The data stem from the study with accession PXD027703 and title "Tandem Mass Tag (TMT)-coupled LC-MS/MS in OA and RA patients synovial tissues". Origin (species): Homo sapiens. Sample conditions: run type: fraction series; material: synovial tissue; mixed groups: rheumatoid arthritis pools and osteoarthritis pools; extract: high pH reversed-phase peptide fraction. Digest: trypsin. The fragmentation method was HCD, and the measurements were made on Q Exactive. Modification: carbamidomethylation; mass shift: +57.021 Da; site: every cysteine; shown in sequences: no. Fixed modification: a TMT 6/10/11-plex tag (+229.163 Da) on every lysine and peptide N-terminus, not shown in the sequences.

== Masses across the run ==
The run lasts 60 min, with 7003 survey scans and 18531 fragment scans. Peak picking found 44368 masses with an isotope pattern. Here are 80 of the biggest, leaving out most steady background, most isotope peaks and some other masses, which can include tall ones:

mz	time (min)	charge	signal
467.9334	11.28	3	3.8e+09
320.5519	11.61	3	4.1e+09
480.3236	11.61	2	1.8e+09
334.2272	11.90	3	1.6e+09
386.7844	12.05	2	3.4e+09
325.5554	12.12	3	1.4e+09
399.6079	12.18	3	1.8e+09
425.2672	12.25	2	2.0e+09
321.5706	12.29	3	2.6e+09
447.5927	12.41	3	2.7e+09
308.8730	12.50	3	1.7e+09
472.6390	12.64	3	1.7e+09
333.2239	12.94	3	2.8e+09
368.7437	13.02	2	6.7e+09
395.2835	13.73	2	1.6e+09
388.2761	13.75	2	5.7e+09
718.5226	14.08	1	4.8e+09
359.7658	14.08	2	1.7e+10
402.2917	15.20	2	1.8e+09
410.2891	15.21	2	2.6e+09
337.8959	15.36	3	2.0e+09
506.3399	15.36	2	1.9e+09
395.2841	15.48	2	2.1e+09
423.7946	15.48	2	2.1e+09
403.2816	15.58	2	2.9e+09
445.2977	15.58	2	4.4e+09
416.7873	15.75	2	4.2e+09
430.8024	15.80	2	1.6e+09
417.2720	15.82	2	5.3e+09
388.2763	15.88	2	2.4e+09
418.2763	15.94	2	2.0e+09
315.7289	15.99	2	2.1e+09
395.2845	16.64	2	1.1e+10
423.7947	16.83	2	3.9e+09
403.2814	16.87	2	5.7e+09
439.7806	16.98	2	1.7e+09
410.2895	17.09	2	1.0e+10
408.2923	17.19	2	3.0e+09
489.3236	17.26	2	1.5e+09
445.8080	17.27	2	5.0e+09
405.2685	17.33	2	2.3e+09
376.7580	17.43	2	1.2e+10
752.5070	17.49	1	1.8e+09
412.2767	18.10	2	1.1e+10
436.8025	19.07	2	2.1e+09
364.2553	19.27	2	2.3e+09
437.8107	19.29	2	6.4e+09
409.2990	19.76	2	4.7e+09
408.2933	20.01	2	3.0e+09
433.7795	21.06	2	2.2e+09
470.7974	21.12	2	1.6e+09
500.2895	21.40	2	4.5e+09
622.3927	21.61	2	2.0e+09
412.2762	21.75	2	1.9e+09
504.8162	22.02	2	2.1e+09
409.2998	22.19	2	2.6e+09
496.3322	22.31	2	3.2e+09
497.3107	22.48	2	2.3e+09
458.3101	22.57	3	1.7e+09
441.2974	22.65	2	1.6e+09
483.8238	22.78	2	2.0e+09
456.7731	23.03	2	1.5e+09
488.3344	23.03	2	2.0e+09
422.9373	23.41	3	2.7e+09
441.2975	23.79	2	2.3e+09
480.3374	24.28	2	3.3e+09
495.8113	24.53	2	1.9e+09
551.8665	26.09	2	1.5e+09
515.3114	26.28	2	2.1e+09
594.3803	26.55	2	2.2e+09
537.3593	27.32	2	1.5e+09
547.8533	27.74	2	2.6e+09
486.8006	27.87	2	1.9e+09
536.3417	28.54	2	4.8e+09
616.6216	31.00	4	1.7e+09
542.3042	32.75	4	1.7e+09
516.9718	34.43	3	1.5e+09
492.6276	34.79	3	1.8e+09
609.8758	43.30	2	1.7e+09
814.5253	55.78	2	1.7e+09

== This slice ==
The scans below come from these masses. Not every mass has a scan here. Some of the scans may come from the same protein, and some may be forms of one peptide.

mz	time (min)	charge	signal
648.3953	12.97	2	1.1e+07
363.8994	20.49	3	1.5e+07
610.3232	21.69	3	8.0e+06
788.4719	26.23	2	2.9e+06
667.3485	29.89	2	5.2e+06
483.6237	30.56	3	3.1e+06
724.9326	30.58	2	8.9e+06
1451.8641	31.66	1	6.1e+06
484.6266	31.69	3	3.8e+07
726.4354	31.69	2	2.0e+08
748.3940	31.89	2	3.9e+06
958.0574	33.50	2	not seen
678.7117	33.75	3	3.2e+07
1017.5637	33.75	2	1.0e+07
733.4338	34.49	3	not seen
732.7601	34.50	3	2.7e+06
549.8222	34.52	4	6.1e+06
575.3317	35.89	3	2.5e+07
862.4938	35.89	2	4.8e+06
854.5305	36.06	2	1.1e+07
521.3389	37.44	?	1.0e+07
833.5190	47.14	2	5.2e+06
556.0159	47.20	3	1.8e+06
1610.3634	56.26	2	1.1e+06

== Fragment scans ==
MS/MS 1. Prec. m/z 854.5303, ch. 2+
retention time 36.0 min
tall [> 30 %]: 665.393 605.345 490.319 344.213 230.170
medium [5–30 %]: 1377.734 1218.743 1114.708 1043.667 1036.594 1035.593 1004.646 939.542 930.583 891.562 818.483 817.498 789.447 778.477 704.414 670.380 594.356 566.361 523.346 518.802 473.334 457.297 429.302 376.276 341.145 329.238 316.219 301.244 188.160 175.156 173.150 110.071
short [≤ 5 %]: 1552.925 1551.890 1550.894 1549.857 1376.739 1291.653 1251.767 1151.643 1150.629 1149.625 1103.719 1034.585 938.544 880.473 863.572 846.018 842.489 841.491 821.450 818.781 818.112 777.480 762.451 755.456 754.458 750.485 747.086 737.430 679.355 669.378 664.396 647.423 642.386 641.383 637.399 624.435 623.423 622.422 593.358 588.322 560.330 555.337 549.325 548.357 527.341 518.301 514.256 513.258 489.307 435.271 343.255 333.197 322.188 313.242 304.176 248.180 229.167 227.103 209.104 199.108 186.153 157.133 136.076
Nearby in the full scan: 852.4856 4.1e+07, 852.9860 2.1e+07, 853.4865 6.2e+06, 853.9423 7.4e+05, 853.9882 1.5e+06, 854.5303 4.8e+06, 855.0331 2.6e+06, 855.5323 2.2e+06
Rank 1: NLHALILVN(+0.98)NK
ID confidence: secure, 99%
Marked peaks:
376.276	y1
490.319	y2
605.345	y3
704.414	y4
817.498	y5
930.583	y6
1043.667	y7
1114.708	y8
1251.767	y9
344.213	b1
457.297	b2
594.356	b3
665.393	b4
778.477	b5
891.562	b6
1004.646	b7
1103.719	b8
1218.743	b9
588.322	y3-NH3
316.219	a1
429.302	a2
566.361	a3
637.399	a4
750.485	a5
863.572	a6
846.018	parent-NH3²⁺
209.104	int. HA
322.188	int. LHA
435.271	int. LHAL
110.071	Imm-H
230.170	cleaved tag

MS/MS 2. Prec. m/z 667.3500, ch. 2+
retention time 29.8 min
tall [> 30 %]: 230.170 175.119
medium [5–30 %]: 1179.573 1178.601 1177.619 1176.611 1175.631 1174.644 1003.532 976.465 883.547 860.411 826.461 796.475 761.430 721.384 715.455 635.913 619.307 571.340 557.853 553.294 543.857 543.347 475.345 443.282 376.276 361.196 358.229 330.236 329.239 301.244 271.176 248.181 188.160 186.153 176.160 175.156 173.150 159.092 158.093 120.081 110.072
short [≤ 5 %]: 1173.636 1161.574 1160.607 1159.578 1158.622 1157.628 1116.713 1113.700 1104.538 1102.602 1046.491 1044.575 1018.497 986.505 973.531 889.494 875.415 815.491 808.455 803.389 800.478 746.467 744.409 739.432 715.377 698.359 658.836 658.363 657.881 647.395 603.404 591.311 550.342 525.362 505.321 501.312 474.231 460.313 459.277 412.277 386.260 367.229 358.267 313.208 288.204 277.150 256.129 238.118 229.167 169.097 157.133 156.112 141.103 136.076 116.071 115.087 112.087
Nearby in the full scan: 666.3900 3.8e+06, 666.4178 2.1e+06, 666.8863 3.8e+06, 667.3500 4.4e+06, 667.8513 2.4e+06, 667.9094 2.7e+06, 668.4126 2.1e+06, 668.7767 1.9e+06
Rank 1: QTCPSGWLR
ID confidence: secure, 99%
Marked peaks:
175.119	y1
288.204	y2
875.415	y7
976.465	y8
358.229	b1
459.277	b2
619.307	b3
803.389	b5
860.411	b6
1046.491	b7
1159.578	b8
158.093	y1-NH3
271.176	y2-NH3
330.236	a1
591.311	a3
1018.497	a7
658.836	parent-NH3²⁺
112.087	Imm-R-NH3
159.092	Imm-W
230.170	cleaved tag
Likely co-fragmented peptide: VNQPASFAIR, 2+, precursor 666.39. Ions: b2 443.282, b3 571.340, b5 739.432, y7 761.430, b6 826.461, y8 889.494, b7 973.531, y9 1003.532

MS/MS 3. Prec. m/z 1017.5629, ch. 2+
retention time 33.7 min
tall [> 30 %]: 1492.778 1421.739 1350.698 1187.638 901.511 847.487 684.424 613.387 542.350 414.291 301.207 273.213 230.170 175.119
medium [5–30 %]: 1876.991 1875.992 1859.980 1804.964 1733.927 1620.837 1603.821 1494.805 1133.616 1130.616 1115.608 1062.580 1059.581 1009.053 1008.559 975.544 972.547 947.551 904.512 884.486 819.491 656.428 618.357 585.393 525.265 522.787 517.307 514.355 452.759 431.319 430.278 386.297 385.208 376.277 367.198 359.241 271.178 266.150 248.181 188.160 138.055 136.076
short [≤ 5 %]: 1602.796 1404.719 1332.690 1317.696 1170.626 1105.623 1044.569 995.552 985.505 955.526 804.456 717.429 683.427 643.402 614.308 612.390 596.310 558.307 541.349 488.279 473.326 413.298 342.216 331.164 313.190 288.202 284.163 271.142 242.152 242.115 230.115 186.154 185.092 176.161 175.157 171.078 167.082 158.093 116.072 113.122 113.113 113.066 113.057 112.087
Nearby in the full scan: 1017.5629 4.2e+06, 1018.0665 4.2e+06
Rank 1: ALQAAYGASAPSVTSAALR
ID confidence: secure, 99%
Marked peaks:
175.119	y1
288.202	y2
359.241	y3
430.278	y4
517.307	y5
618.357	y6
717.429	y7
804.456	y8
901.511	y9
972.547	y10
1059.581	y11
1130.616	y12
1187.638	y13
1350.698	y14
1421.739	y15
1492.778	y16
1620.837	y17
1733.927	y18
301.207	b1
414.291	b2
542.350	b3
613.387	b4
684.424	b5
847.487	b6
904.512	b7
975.544	b8
1062.580	b9
1133.616	b10
1317.696	b12
158.093	y1-NH3
271.178	y2-NH3
342.216	y3-NH3
884.486	y9-NH3
955.526	y10-NH3
1332.690	y14-H2O
1404.719	y15-NH3
1603.821	y17-NH3
1044.569	b9-H2O
1115.608	b10-H2O
273.213	a1
386.297	a2
514.355	a3
585.393	a4
656.428	a5
819.491	a6
947.551	a8
1105.623	a10
1008.559	parent-H2O²⁺
1009.053	parent-NH3²⁺
167.082	int. PS-H2O
185.092	int. PS
230.115	int. ASA
242.152	int. LQ
266.150	int. PSV-H2O
271.142	int. QAA
284.163	int. PSV
385.208	int. PSVT
112.087	Imm-R-NH3
136.076	Imm-Y
230.170	cleaved tag

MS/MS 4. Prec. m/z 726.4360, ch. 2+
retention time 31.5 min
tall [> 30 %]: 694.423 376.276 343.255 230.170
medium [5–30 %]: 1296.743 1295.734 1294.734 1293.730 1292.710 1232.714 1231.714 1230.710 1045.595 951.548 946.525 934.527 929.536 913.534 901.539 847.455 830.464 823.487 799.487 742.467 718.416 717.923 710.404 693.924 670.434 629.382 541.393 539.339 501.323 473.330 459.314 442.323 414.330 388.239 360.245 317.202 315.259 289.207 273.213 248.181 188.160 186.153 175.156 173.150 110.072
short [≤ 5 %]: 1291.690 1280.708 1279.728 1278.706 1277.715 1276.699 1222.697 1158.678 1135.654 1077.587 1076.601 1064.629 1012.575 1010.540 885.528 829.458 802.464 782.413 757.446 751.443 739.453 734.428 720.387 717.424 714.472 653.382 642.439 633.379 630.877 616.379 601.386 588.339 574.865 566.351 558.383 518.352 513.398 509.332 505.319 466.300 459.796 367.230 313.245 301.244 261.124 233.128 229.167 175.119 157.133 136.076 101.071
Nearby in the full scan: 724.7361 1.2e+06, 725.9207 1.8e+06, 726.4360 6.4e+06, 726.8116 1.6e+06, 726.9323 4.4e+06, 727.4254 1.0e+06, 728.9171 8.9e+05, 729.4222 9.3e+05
Rank 1: SAIQLGNYK
ID confidence: secure, 99%
Marked peaks:
376.276	y1
539.339	y2
653.382	y3
710.404	y4
823.487	y5
951.548	y6
1064.629	y7
317.202	b1
388.239	b2
501.323	b3
629.382	b4
742.467	b5
799.487	b6
913.534	b7
1076.601	b8
934.527	y6-NH3
289.207	a1
360.245	a2
473.330	a3
601.386	a4
714.472	a5
717.424	parent-H2O²⁺
717.923	parent-NH3²⁺
101.071	Imm-Q
136.076	Imm-Y
230.170	cleaved tag
Likely co-fragmented peptide: LVVECVM(+15.99)K, 2+, precursor 726.42. Ions: b2 442.323, b3 541.393, b4 670.434, y4 782.413, b5 830.464, b6 929.536

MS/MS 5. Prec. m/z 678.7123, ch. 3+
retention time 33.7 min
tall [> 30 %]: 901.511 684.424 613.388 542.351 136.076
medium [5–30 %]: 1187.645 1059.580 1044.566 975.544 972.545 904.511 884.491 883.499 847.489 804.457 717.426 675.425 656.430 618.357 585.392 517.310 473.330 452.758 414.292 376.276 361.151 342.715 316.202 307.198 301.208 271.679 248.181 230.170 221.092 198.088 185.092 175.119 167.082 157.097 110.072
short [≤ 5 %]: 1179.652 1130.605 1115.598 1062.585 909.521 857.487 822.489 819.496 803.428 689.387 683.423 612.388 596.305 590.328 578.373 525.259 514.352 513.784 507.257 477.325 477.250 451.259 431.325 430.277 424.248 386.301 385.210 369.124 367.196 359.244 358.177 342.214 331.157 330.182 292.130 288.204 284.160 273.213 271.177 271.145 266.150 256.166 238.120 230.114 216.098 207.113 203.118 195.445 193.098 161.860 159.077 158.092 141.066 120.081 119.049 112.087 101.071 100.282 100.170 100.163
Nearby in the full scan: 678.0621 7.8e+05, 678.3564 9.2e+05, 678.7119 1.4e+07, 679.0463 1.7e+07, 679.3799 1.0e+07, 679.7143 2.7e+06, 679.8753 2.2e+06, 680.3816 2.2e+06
Same neutral mass as scan 3, at another charge and at about the same time. The peaks in common include that scan's y5, y6, y7, y8, y9, y10, y11 and y13.
Rank 1: ALQAAYGASAPSVTSAALR
ID confidence: secure, 99%
Marked peaks:
175.119	y1
288.204	y2
359.244	y3
430.277	y4
517.310	y5
618.357	y6
717.426	y7
804.457	y8
901.511	y9
451.259	y9²⁺
972.545	y10
1059.580	y11
1187.645	y13
301.208	b1
414.292	b2
542.351	b3
613.388	b4
684.424	b5
847.489	b6
904.511	b7
975.544	b8
1062.585	b9
158.092	y1-NH3
271.177	y2-NH3
342.214	y3-NH3
883.499	y9-H2O
884.491	y9-NH3
1044.566	b9-H2O
1115.598	b10-H2O
273.213	a1
386.301	a2
514.352	a3
585.392	a4
656.430	a5
819.496	a6
141.066	int. AS-H2O
157.097	int. PS-CO
159.077	int. AS
167.082	int. PS-H2O
185.092	int. PS
193.098	int. YG-CO
198.088	int. GAS-H2O
216.098	int. GAS
221.092	int. YG
230.114	int. ASA
256.166	int. AAL
266.150	int. PSV-H2O
284.160	int. PSV
292.130	int. AYG
385.210	int. PSVT
101.071	Imm-Q
112.087	Imm-R-NH3
136.076	Imm-Y
230.170	cleaved tag

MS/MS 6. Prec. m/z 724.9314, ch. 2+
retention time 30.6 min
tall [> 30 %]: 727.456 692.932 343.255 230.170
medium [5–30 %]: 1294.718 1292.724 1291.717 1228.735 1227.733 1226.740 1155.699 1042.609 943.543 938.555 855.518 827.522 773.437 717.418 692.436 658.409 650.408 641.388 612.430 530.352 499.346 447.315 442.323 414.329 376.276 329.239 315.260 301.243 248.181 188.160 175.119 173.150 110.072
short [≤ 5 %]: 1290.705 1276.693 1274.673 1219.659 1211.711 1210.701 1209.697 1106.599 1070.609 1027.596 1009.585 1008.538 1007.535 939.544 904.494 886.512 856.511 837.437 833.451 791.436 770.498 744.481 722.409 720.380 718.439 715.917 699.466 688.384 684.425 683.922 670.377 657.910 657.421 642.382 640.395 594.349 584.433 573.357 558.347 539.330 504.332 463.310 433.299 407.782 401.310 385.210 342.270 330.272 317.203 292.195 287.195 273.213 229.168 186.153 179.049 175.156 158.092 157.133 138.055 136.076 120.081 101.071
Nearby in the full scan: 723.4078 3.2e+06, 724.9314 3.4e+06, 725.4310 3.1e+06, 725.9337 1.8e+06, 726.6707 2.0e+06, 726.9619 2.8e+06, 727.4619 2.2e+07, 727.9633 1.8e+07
Rank 1: IVGLDQM(+15.99)AK
ID confidence: secure, 99%
Marked peaks:
376.276	y1
447.315	y2
594.349	y3
722.409	y4
837.437	y5
1007.535	y7
343.255	b1
442.323	b2
499.346	b3
612.430	b4
727.456	b5
855.518	b6
530.352	y3-CH4SO
658.409	y4-CH4SO
773.437	y5-CH4SO
943.543	y7-CH4SO
1042.609	y8-CH4SO
938.555	b7-CH4SO
1009.585	b8-CH4SO
315.260	a1
414.329	a2
584.433	a4
699.466	a5
827.522	a6
692.932	parent-CH4SO²⁺
385.210	int. VGLD
101.071	Imm-Q
230.170	cleaved tag
1008.538	y7 isotope

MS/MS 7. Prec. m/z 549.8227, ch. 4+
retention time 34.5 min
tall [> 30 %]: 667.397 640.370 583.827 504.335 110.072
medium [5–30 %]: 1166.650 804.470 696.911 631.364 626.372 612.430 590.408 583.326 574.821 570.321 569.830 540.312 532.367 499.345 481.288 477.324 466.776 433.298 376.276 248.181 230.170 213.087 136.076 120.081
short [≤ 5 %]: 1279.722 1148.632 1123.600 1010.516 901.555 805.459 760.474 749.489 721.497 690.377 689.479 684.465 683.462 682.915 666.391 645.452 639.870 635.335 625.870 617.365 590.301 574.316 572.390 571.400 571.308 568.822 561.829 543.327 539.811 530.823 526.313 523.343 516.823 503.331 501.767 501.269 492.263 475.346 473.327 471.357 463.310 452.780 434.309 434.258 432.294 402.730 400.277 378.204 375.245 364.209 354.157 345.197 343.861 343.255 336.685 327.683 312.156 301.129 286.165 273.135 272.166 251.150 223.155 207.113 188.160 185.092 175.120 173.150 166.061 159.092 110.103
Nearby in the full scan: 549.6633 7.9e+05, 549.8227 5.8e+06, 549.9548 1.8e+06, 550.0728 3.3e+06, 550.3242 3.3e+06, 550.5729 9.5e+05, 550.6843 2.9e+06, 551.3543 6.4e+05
Rank 1: DKTEFSIIHYAGK
ID confidence: secure, 99%
Marked peaks:
376.276	y1
433.298	y2
504.335	y3
667.397	y4
402.730	y5²⁺
345.197	b1
466.776	b4²⁺
540.312	b5²⁺
1166.650	b6
583.827	b6²⁺
1279.722	b7
640.370	b7²⁺
696.911	b8²⁺
1148.632	b6-H2O
574.821	b6-H2O²⁺
631.364	b7-H2O²⁺
223.155	int. IH-CO
251.150	int. IH
273.135	int. HY-CO
301.129	int. HY
110.072	Imm-H
120.081	Imm-F
136.076	Imm-Y
230.170	cleaved tag
Likely co-fragmented peptide: LGVLHPDVITK, 3+, precursor 550.68. Ions: b2 400.277, y2 477.324, b3 499.345, y3 590.408, b4 612.430, y4 689.479, b5 749.489, y6 901.555

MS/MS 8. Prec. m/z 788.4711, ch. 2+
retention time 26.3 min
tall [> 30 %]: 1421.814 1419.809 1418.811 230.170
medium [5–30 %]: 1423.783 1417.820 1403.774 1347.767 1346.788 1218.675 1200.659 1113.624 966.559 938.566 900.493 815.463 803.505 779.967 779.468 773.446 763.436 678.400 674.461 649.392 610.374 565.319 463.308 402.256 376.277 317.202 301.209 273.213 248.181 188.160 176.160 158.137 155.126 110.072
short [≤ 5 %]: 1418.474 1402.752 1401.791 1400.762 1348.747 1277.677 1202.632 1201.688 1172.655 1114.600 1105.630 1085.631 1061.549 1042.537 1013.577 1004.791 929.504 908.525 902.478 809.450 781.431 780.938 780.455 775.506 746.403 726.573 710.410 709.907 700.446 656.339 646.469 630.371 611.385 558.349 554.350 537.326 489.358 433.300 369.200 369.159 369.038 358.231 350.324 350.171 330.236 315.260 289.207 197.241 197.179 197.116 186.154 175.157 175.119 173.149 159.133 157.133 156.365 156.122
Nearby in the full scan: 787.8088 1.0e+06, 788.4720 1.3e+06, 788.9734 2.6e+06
Rank 1: SKEYFSK
ID confidence: secure, 99%
Marked peaks:
376.277	y1
463.308	y2
610.374	y3
773.446	y4
902.478	y5
630.371	y6²⁺
317.202	b1
674.461	b2
803.505	b3
966.559	b4
1113.624	b5
1200.659	b6
289.207	a1
646.469	a2
775.506	a3
938.566	a4
1085.631	a5
779.468	parent-H2O²⁺
779.967	parent-NH3²⁺
230.170	cleaved tag

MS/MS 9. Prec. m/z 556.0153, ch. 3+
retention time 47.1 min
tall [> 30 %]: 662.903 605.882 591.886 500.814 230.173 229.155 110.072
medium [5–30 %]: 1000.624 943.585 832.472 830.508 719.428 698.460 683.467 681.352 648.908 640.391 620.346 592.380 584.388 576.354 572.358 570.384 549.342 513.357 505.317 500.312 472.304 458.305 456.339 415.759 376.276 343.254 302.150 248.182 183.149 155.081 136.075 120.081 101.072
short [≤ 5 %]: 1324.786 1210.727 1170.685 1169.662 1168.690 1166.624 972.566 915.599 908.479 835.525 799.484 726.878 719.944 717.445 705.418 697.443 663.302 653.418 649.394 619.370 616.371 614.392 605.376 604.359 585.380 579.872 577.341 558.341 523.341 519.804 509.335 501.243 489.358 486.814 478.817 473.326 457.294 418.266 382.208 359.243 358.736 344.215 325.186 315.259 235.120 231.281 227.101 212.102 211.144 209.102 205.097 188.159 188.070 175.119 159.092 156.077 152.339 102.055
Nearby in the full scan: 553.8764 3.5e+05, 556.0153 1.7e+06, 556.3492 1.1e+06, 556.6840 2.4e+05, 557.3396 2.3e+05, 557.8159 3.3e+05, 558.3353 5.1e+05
Rank 1: KEGGLGPLNIPL
ID confidence: secure, 99%
Marked peaks:
229.155	y2
358.736	b2²⁺
830.508	b4
415.759	b4²⁺
943.585	b5
472.304	b5²⁺
1000.624	b6
500.814	b6²⁺
549.342	b7²⁺
605.882	b8²⁺
1324.786	b9
662.903	b9²⁺
211.144	y2-H2O
649.394	y6-NH3
698.460	b2-H2O
915.599	a5
155.081	int. GP
325.186	int. PLN
382.208	int. GPLN
102.055	Imm-E

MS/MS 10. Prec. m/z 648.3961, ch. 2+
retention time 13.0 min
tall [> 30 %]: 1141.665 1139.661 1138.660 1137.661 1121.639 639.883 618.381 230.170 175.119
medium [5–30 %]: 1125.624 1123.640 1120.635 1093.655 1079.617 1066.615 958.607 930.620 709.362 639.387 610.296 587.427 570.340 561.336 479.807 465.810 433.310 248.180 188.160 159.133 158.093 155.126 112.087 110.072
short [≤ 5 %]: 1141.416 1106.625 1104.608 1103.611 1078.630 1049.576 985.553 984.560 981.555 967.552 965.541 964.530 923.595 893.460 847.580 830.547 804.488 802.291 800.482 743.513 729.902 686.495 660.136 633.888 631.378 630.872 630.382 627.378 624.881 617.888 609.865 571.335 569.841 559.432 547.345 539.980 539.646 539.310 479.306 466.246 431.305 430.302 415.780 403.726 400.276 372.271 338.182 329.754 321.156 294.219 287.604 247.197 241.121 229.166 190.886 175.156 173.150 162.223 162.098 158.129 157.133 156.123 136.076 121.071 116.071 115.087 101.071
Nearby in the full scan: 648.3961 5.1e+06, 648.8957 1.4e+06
Rank 1: KVGSQYR
ID confidence: secure, 99%
Marked peaks:
175.119	y1
338.182	y2
466.246	y3
610.296	y5
709.362	y6
587.427	b1
686.495	b2
743.513	b3
830.547	b4
415.780	b4²⁺
958.607	b5
479.807	b5²⁺
561.336	b6²⁺
158.093	y1-NH3
321.156	y2-NH3
559.432	a1
639.387	parent-H2O²⁺
639.883	parent-NH3²⁺
101.071	Imm-Q
112.087	Imm-R-NH3
136.076	Imm-Y
230.170	cleaved tag

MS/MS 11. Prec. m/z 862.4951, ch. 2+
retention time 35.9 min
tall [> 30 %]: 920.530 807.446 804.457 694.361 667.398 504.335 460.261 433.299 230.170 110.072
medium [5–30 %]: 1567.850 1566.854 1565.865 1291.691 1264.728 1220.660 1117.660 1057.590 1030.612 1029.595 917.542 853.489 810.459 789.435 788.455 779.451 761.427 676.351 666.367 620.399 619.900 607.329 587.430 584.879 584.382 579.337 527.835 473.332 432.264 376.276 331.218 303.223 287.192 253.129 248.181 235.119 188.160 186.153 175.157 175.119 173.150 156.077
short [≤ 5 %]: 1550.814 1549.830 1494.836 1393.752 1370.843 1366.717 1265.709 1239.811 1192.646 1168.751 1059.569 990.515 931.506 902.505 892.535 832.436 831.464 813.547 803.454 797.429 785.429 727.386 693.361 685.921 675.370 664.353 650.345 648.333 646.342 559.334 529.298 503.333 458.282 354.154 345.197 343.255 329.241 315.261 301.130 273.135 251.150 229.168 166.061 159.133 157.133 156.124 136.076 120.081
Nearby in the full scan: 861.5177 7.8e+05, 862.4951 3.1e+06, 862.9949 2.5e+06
Compared with scan 7, this peptide measures about 472.29 Da lighter. The peaks in common include scan 7's y1, y2, y3 and y4. Shifted by that mass: that scan's b6 to 694.361 (b4 here), b7 to 807.446 (b5 here).
Rank 1: TEFSIIHYAGK
ID confidence: secure, 99%
Marked peaks:
376.276	y1
433.299	y2
504.335	y3
667.398	y4
804.457	y5
917.542	y6
1117.660	y8
559.334	y8²⁺
1264.728	y9
331.218	b1
460.261	b2
607.329	b3
694.361	b4
807.446	b5
920.530	b6
1057.590	b7
529.298	b7²⁺
1220.660	b8
1291.691	b9
646.342	b9²⁺
676.351	b4-H2O
789.435	b5-H2O
303.223	a1
432.264	a2
579.337	a3
666.367	a4
779.451	a5
892.535	a6
1029.595	a7
853.489	parent-H2O²⁺
251.150	int. IH
273.135	int. HY-CO
301.130	int. HY
110.072	Imm-H
120.081	Imm-F
136.076	Imm-Y
230.170	cleaved tag

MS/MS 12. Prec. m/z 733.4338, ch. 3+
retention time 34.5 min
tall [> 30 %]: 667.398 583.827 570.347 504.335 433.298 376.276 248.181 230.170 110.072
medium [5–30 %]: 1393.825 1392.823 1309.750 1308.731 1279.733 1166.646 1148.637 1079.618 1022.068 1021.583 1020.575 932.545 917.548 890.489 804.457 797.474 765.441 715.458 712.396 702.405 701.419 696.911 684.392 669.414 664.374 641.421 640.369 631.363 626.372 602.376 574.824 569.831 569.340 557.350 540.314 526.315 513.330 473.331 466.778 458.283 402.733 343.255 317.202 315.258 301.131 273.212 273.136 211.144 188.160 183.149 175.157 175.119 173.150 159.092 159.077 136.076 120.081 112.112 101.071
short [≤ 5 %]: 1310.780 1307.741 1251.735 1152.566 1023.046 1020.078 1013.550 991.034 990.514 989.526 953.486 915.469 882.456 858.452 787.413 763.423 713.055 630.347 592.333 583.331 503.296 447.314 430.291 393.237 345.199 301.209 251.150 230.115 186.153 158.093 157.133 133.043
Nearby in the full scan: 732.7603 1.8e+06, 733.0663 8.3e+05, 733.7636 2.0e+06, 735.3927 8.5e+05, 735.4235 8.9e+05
Rank 1: DKTEFSIIHYAGK picked at isotope +2
ID confidence: probable, 90%
Marked peaks:
376.276	y1
433.298	y2
504.335	y3
667.398	y4
804.457	y5
402.733	y5²⁺
917.548	y6
345.199	b1
932.545	b4
466.778	b4²⁺
1079.618	b5
540.314	b5²⁺
1166.646	b6
583.827	b6²⁺
1279.733	b7
640.369	b7²⁺
1392.823	b8
696.911	b8²⁺
765.441	b9²⁺
1148.637	b6-H2O
574.824	b6-H2O²⁺
631.363	b7-H2O²⁺
317.202	a1
1251.735	a7
251.150	int. IH
273.136	int. HY-CO
301.131	int. HY
110.072	Imm-H
120.081	Imm-F
136.076	Imm-Y
230.170	cleaved tag
1393.825	b8 isotope

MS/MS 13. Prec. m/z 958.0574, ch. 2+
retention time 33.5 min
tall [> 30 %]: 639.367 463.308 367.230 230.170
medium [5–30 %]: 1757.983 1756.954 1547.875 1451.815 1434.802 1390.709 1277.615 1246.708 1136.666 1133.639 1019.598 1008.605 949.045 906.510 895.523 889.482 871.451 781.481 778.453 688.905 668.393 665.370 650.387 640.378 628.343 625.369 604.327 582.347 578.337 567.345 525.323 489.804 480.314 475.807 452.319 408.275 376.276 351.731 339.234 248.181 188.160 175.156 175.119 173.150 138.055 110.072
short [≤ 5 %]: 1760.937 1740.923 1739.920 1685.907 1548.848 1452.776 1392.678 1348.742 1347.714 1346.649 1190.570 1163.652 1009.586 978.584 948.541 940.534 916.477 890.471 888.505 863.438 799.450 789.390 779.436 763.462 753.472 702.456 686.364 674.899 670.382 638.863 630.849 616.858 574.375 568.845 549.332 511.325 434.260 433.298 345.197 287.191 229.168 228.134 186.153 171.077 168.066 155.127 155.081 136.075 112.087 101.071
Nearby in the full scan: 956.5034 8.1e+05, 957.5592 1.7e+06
Rank 1: HISTLNIQLSDSK picked at isotope +1
ID confidence: secure, 99%
Marked peaks:
376.276	y1
463.308	y2
578.337	y3
665.370	y4
778.453	y5
906.510	y6
1019.598	y7
1133.639	y8
1434.802	y11
1547.875	y12
367.230	b1
480.314	b2
567.345	b3
668.393	b4
781.481	b5
895.523	b6
1008.605	b7
1136.666	b8
1451.815	b11
888.505	y6-H2O
889.482	y6-NH3
549.332	b3-H2O
650.387	b4-H2O
763.462	b5-H2O
616.858	b9-NH3²⁺
339.234	a1
452.319	a2
949.045	parent-NH3²⁺
228.134	int. LN
101.071	Imm-Q
110.072	Imm-H
230.170	cleaved tag

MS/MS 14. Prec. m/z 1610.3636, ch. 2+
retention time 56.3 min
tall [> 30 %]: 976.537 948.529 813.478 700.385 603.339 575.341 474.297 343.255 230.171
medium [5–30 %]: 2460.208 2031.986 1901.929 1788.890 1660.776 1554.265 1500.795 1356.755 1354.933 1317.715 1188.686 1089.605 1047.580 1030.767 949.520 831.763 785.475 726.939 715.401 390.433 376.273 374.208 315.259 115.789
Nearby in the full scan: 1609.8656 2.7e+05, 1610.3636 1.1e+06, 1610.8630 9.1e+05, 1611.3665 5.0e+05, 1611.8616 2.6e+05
Rank 1: LMEPIYLVEIQCPEQVVGGIYGVLNR picked at isotope +1
ID confidence: secure, 99%
Marked peaks:
948.529	y9
1047.580	y10
1500.795	y14
1788.890	y16
343.255	b1
474.297	b2
603.339	b3
700.385	b4
813.478	b5
976.537	b6
1089.605	b7
1188.686	b8
1317.715	b9
315.259	a1
575.341	a3
785.475	a5
374.208	int. PIY
715.401	int. PIYLVE
230.171	cleaved tag

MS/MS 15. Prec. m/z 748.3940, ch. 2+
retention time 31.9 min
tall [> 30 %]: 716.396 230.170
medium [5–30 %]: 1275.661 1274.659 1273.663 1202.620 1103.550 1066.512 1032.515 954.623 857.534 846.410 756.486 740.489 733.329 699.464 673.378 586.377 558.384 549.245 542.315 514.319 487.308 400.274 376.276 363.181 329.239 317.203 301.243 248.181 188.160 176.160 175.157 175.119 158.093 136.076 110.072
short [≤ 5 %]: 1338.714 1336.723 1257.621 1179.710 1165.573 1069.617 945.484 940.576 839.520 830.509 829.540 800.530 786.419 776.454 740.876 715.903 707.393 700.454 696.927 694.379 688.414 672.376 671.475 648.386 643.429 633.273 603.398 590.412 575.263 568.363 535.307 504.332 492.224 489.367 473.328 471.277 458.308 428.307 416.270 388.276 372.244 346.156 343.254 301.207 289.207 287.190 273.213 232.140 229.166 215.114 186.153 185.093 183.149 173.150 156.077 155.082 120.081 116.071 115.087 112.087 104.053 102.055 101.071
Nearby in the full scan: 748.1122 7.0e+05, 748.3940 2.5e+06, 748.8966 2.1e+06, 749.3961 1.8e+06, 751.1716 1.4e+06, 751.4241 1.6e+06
Rank 1: VASVLGTM(+15.99)EMGR
ID confidence: secure, 99%
Marked peaks:
175.119	y1
232.140	y2
363.181	y3
492.224	y4
329.239	b1
400.274	b2
487.308	b3
586.377	b4
699.464	b5
756.486	b6
857.534	b7
158.093	y1-NH3
215.114	y2-NH3
346.156	y3-NH3
575.263	y5-CH4SO
733.329	y7-CH4SO
846.410	y8-CH4SO
945.484	y9-CH4SO
1032.515	y10-CH4SO
1103.550	y11-CH4SO
568.363	b4-H2O
839.520	b7-H2O
1069.617	b9-CH4SO
301.243	a1
558.384	a4
829.540	a7
716.396	parent-CH4SO²⁺
102.055	Imm-E
104.053	Imm-M
112.087	Imm-R-NH3
230.170	cleaved tag

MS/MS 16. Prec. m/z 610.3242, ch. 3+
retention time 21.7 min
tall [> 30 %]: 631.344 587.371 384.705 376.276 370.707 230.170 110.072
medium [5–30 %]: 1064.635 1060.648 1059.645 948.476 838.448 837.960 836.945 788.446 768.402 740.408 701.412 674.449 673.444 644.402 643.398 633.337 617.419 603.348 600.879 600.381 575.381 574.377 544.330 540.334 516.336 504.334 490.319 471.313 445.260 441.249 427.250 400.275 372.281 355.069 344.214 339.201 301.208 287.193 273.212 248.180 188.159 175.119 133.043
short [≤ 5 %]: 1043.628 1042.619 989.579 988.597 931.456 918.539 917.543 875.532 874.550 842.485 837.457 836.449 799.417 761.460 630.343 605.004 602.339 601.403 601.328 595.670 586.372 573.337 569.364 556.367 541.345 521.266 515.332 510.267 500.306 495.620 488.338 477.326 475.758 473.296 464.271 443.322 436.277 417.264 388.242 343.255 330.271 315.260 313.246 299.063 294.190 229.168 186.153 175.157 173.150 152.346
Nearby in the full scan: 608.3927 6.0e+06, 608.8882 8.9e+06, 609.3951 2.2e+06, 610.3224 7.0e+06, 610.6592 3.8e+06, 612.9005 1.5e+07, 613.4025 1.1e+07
Rank 1: GIACHICSNPNK
ID confidence: secure, 99%
Marked peaks:
376.276	y1
490.319	y2
587.371	y3
294.190	y3²⁺
701.412	y4
788.446	y5
948.476	y6
287.193	b1
400.275	b2
471.313	b3
631.344	b4
768.402	b5
384.705	b5²⁺
441.249	b6²⁺
521.266	b7²⁺
473.296	y2-NH3
569.364	y3-H2O
931.456	y6-NH3
372.281	a2
443.322	a3
603.348	a4
740.408	a5
110.072	Imm-H
133.043	Imm-C(cam)
230.170	cleaved tag

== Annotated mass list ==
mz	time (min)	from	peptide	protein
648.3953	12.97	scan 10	KVGSQYR	CFB
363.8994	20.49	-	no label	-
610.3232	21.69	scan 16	GIACHICSNPNK	STAB1
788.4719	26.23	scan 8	SKEYFSK	PRDX2 (or a close relative)
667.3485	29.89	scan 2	QTCPSGWLR	STAB1
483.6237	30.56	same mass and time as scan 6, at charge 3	IVGLDQM(+15.99)AK	MYH11
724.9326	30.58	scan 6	IVGLDQM(+15.99)AK	MYH11
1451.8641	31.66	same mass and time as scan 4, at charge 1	SAIQLGNYK	DCN
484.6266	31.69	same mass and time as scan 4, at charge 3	SAIQLGNYK	DCN
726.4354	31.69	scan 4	SAIQLGNYK	DCN
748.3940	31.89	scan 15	VASVLGTM(+15.99)EMGR	AKR7A2
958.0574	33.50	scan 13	HISTLNIQLSDSK picked at isotope +1	MYH11
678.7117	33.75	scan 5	ALQAAYGASAPSVTSAALR	AKR7A2
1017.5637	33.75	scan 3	ALQAAYGASAPSVTSAALR	AKR7A2
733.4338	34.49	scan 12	DKTEFSIIHYAGK picked at isotope +2	MYH11
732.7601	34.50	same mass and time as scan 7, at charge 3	DKTEFSIIHYAGK	MYH11
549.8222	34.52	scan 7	DKTEFSIIHYAGK	MYH11
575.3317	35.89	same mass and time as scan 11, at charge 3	TEFSIIHYAGK	MYH11
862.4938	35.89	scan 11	TEFSIIHYAGK	MYH11
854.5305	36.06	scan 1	NLHALILVN(+0.98)NK	DCN
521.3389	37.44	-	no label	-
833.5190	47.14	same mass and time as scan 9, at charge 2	KEGGLGPLNIPL	PRDX2
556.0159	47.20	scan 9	KEGGLGPLNIPL	PRDX2
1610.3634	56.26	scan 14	LMEPIYLVEIQCPEQVVGGIYGVLNR picked at isotope +1	EEF2

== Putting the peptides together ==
- Scans 1 and 4: 2 peptides of Decorin (DCN, P07585). These scans cover residues 106-116 and 351-359 of its 359 residues.
- Scans 2 and 16: 2 peptides of Stabilin-1 (STAB1, Q9NY15). These scans cover residues 53-61 and 764-775 of its 2570 residues.
- Scans 3, 5 and 15: 2 peptides of Aflatoxin B1 aldehyde reductase member 2 (AKR7A2, O43488). These scans cover residues 38-49 and 279-297 of its 359 residues.
- Scans 6, 7, 11, 12 and 13: 4 peptides of Myosin-11 (MYH11, P35749). These scans cover residues 571-583, 625-633 and 1365-1377 of its 1972 residues.
- Scans 8 and 9: 2 peptides of Peroxiredoxin-2 (PRDX2, P32119). These scans cover residues 92-103 and 190-196 of its 198 residues. 1 of the peptides could also come from a close relative.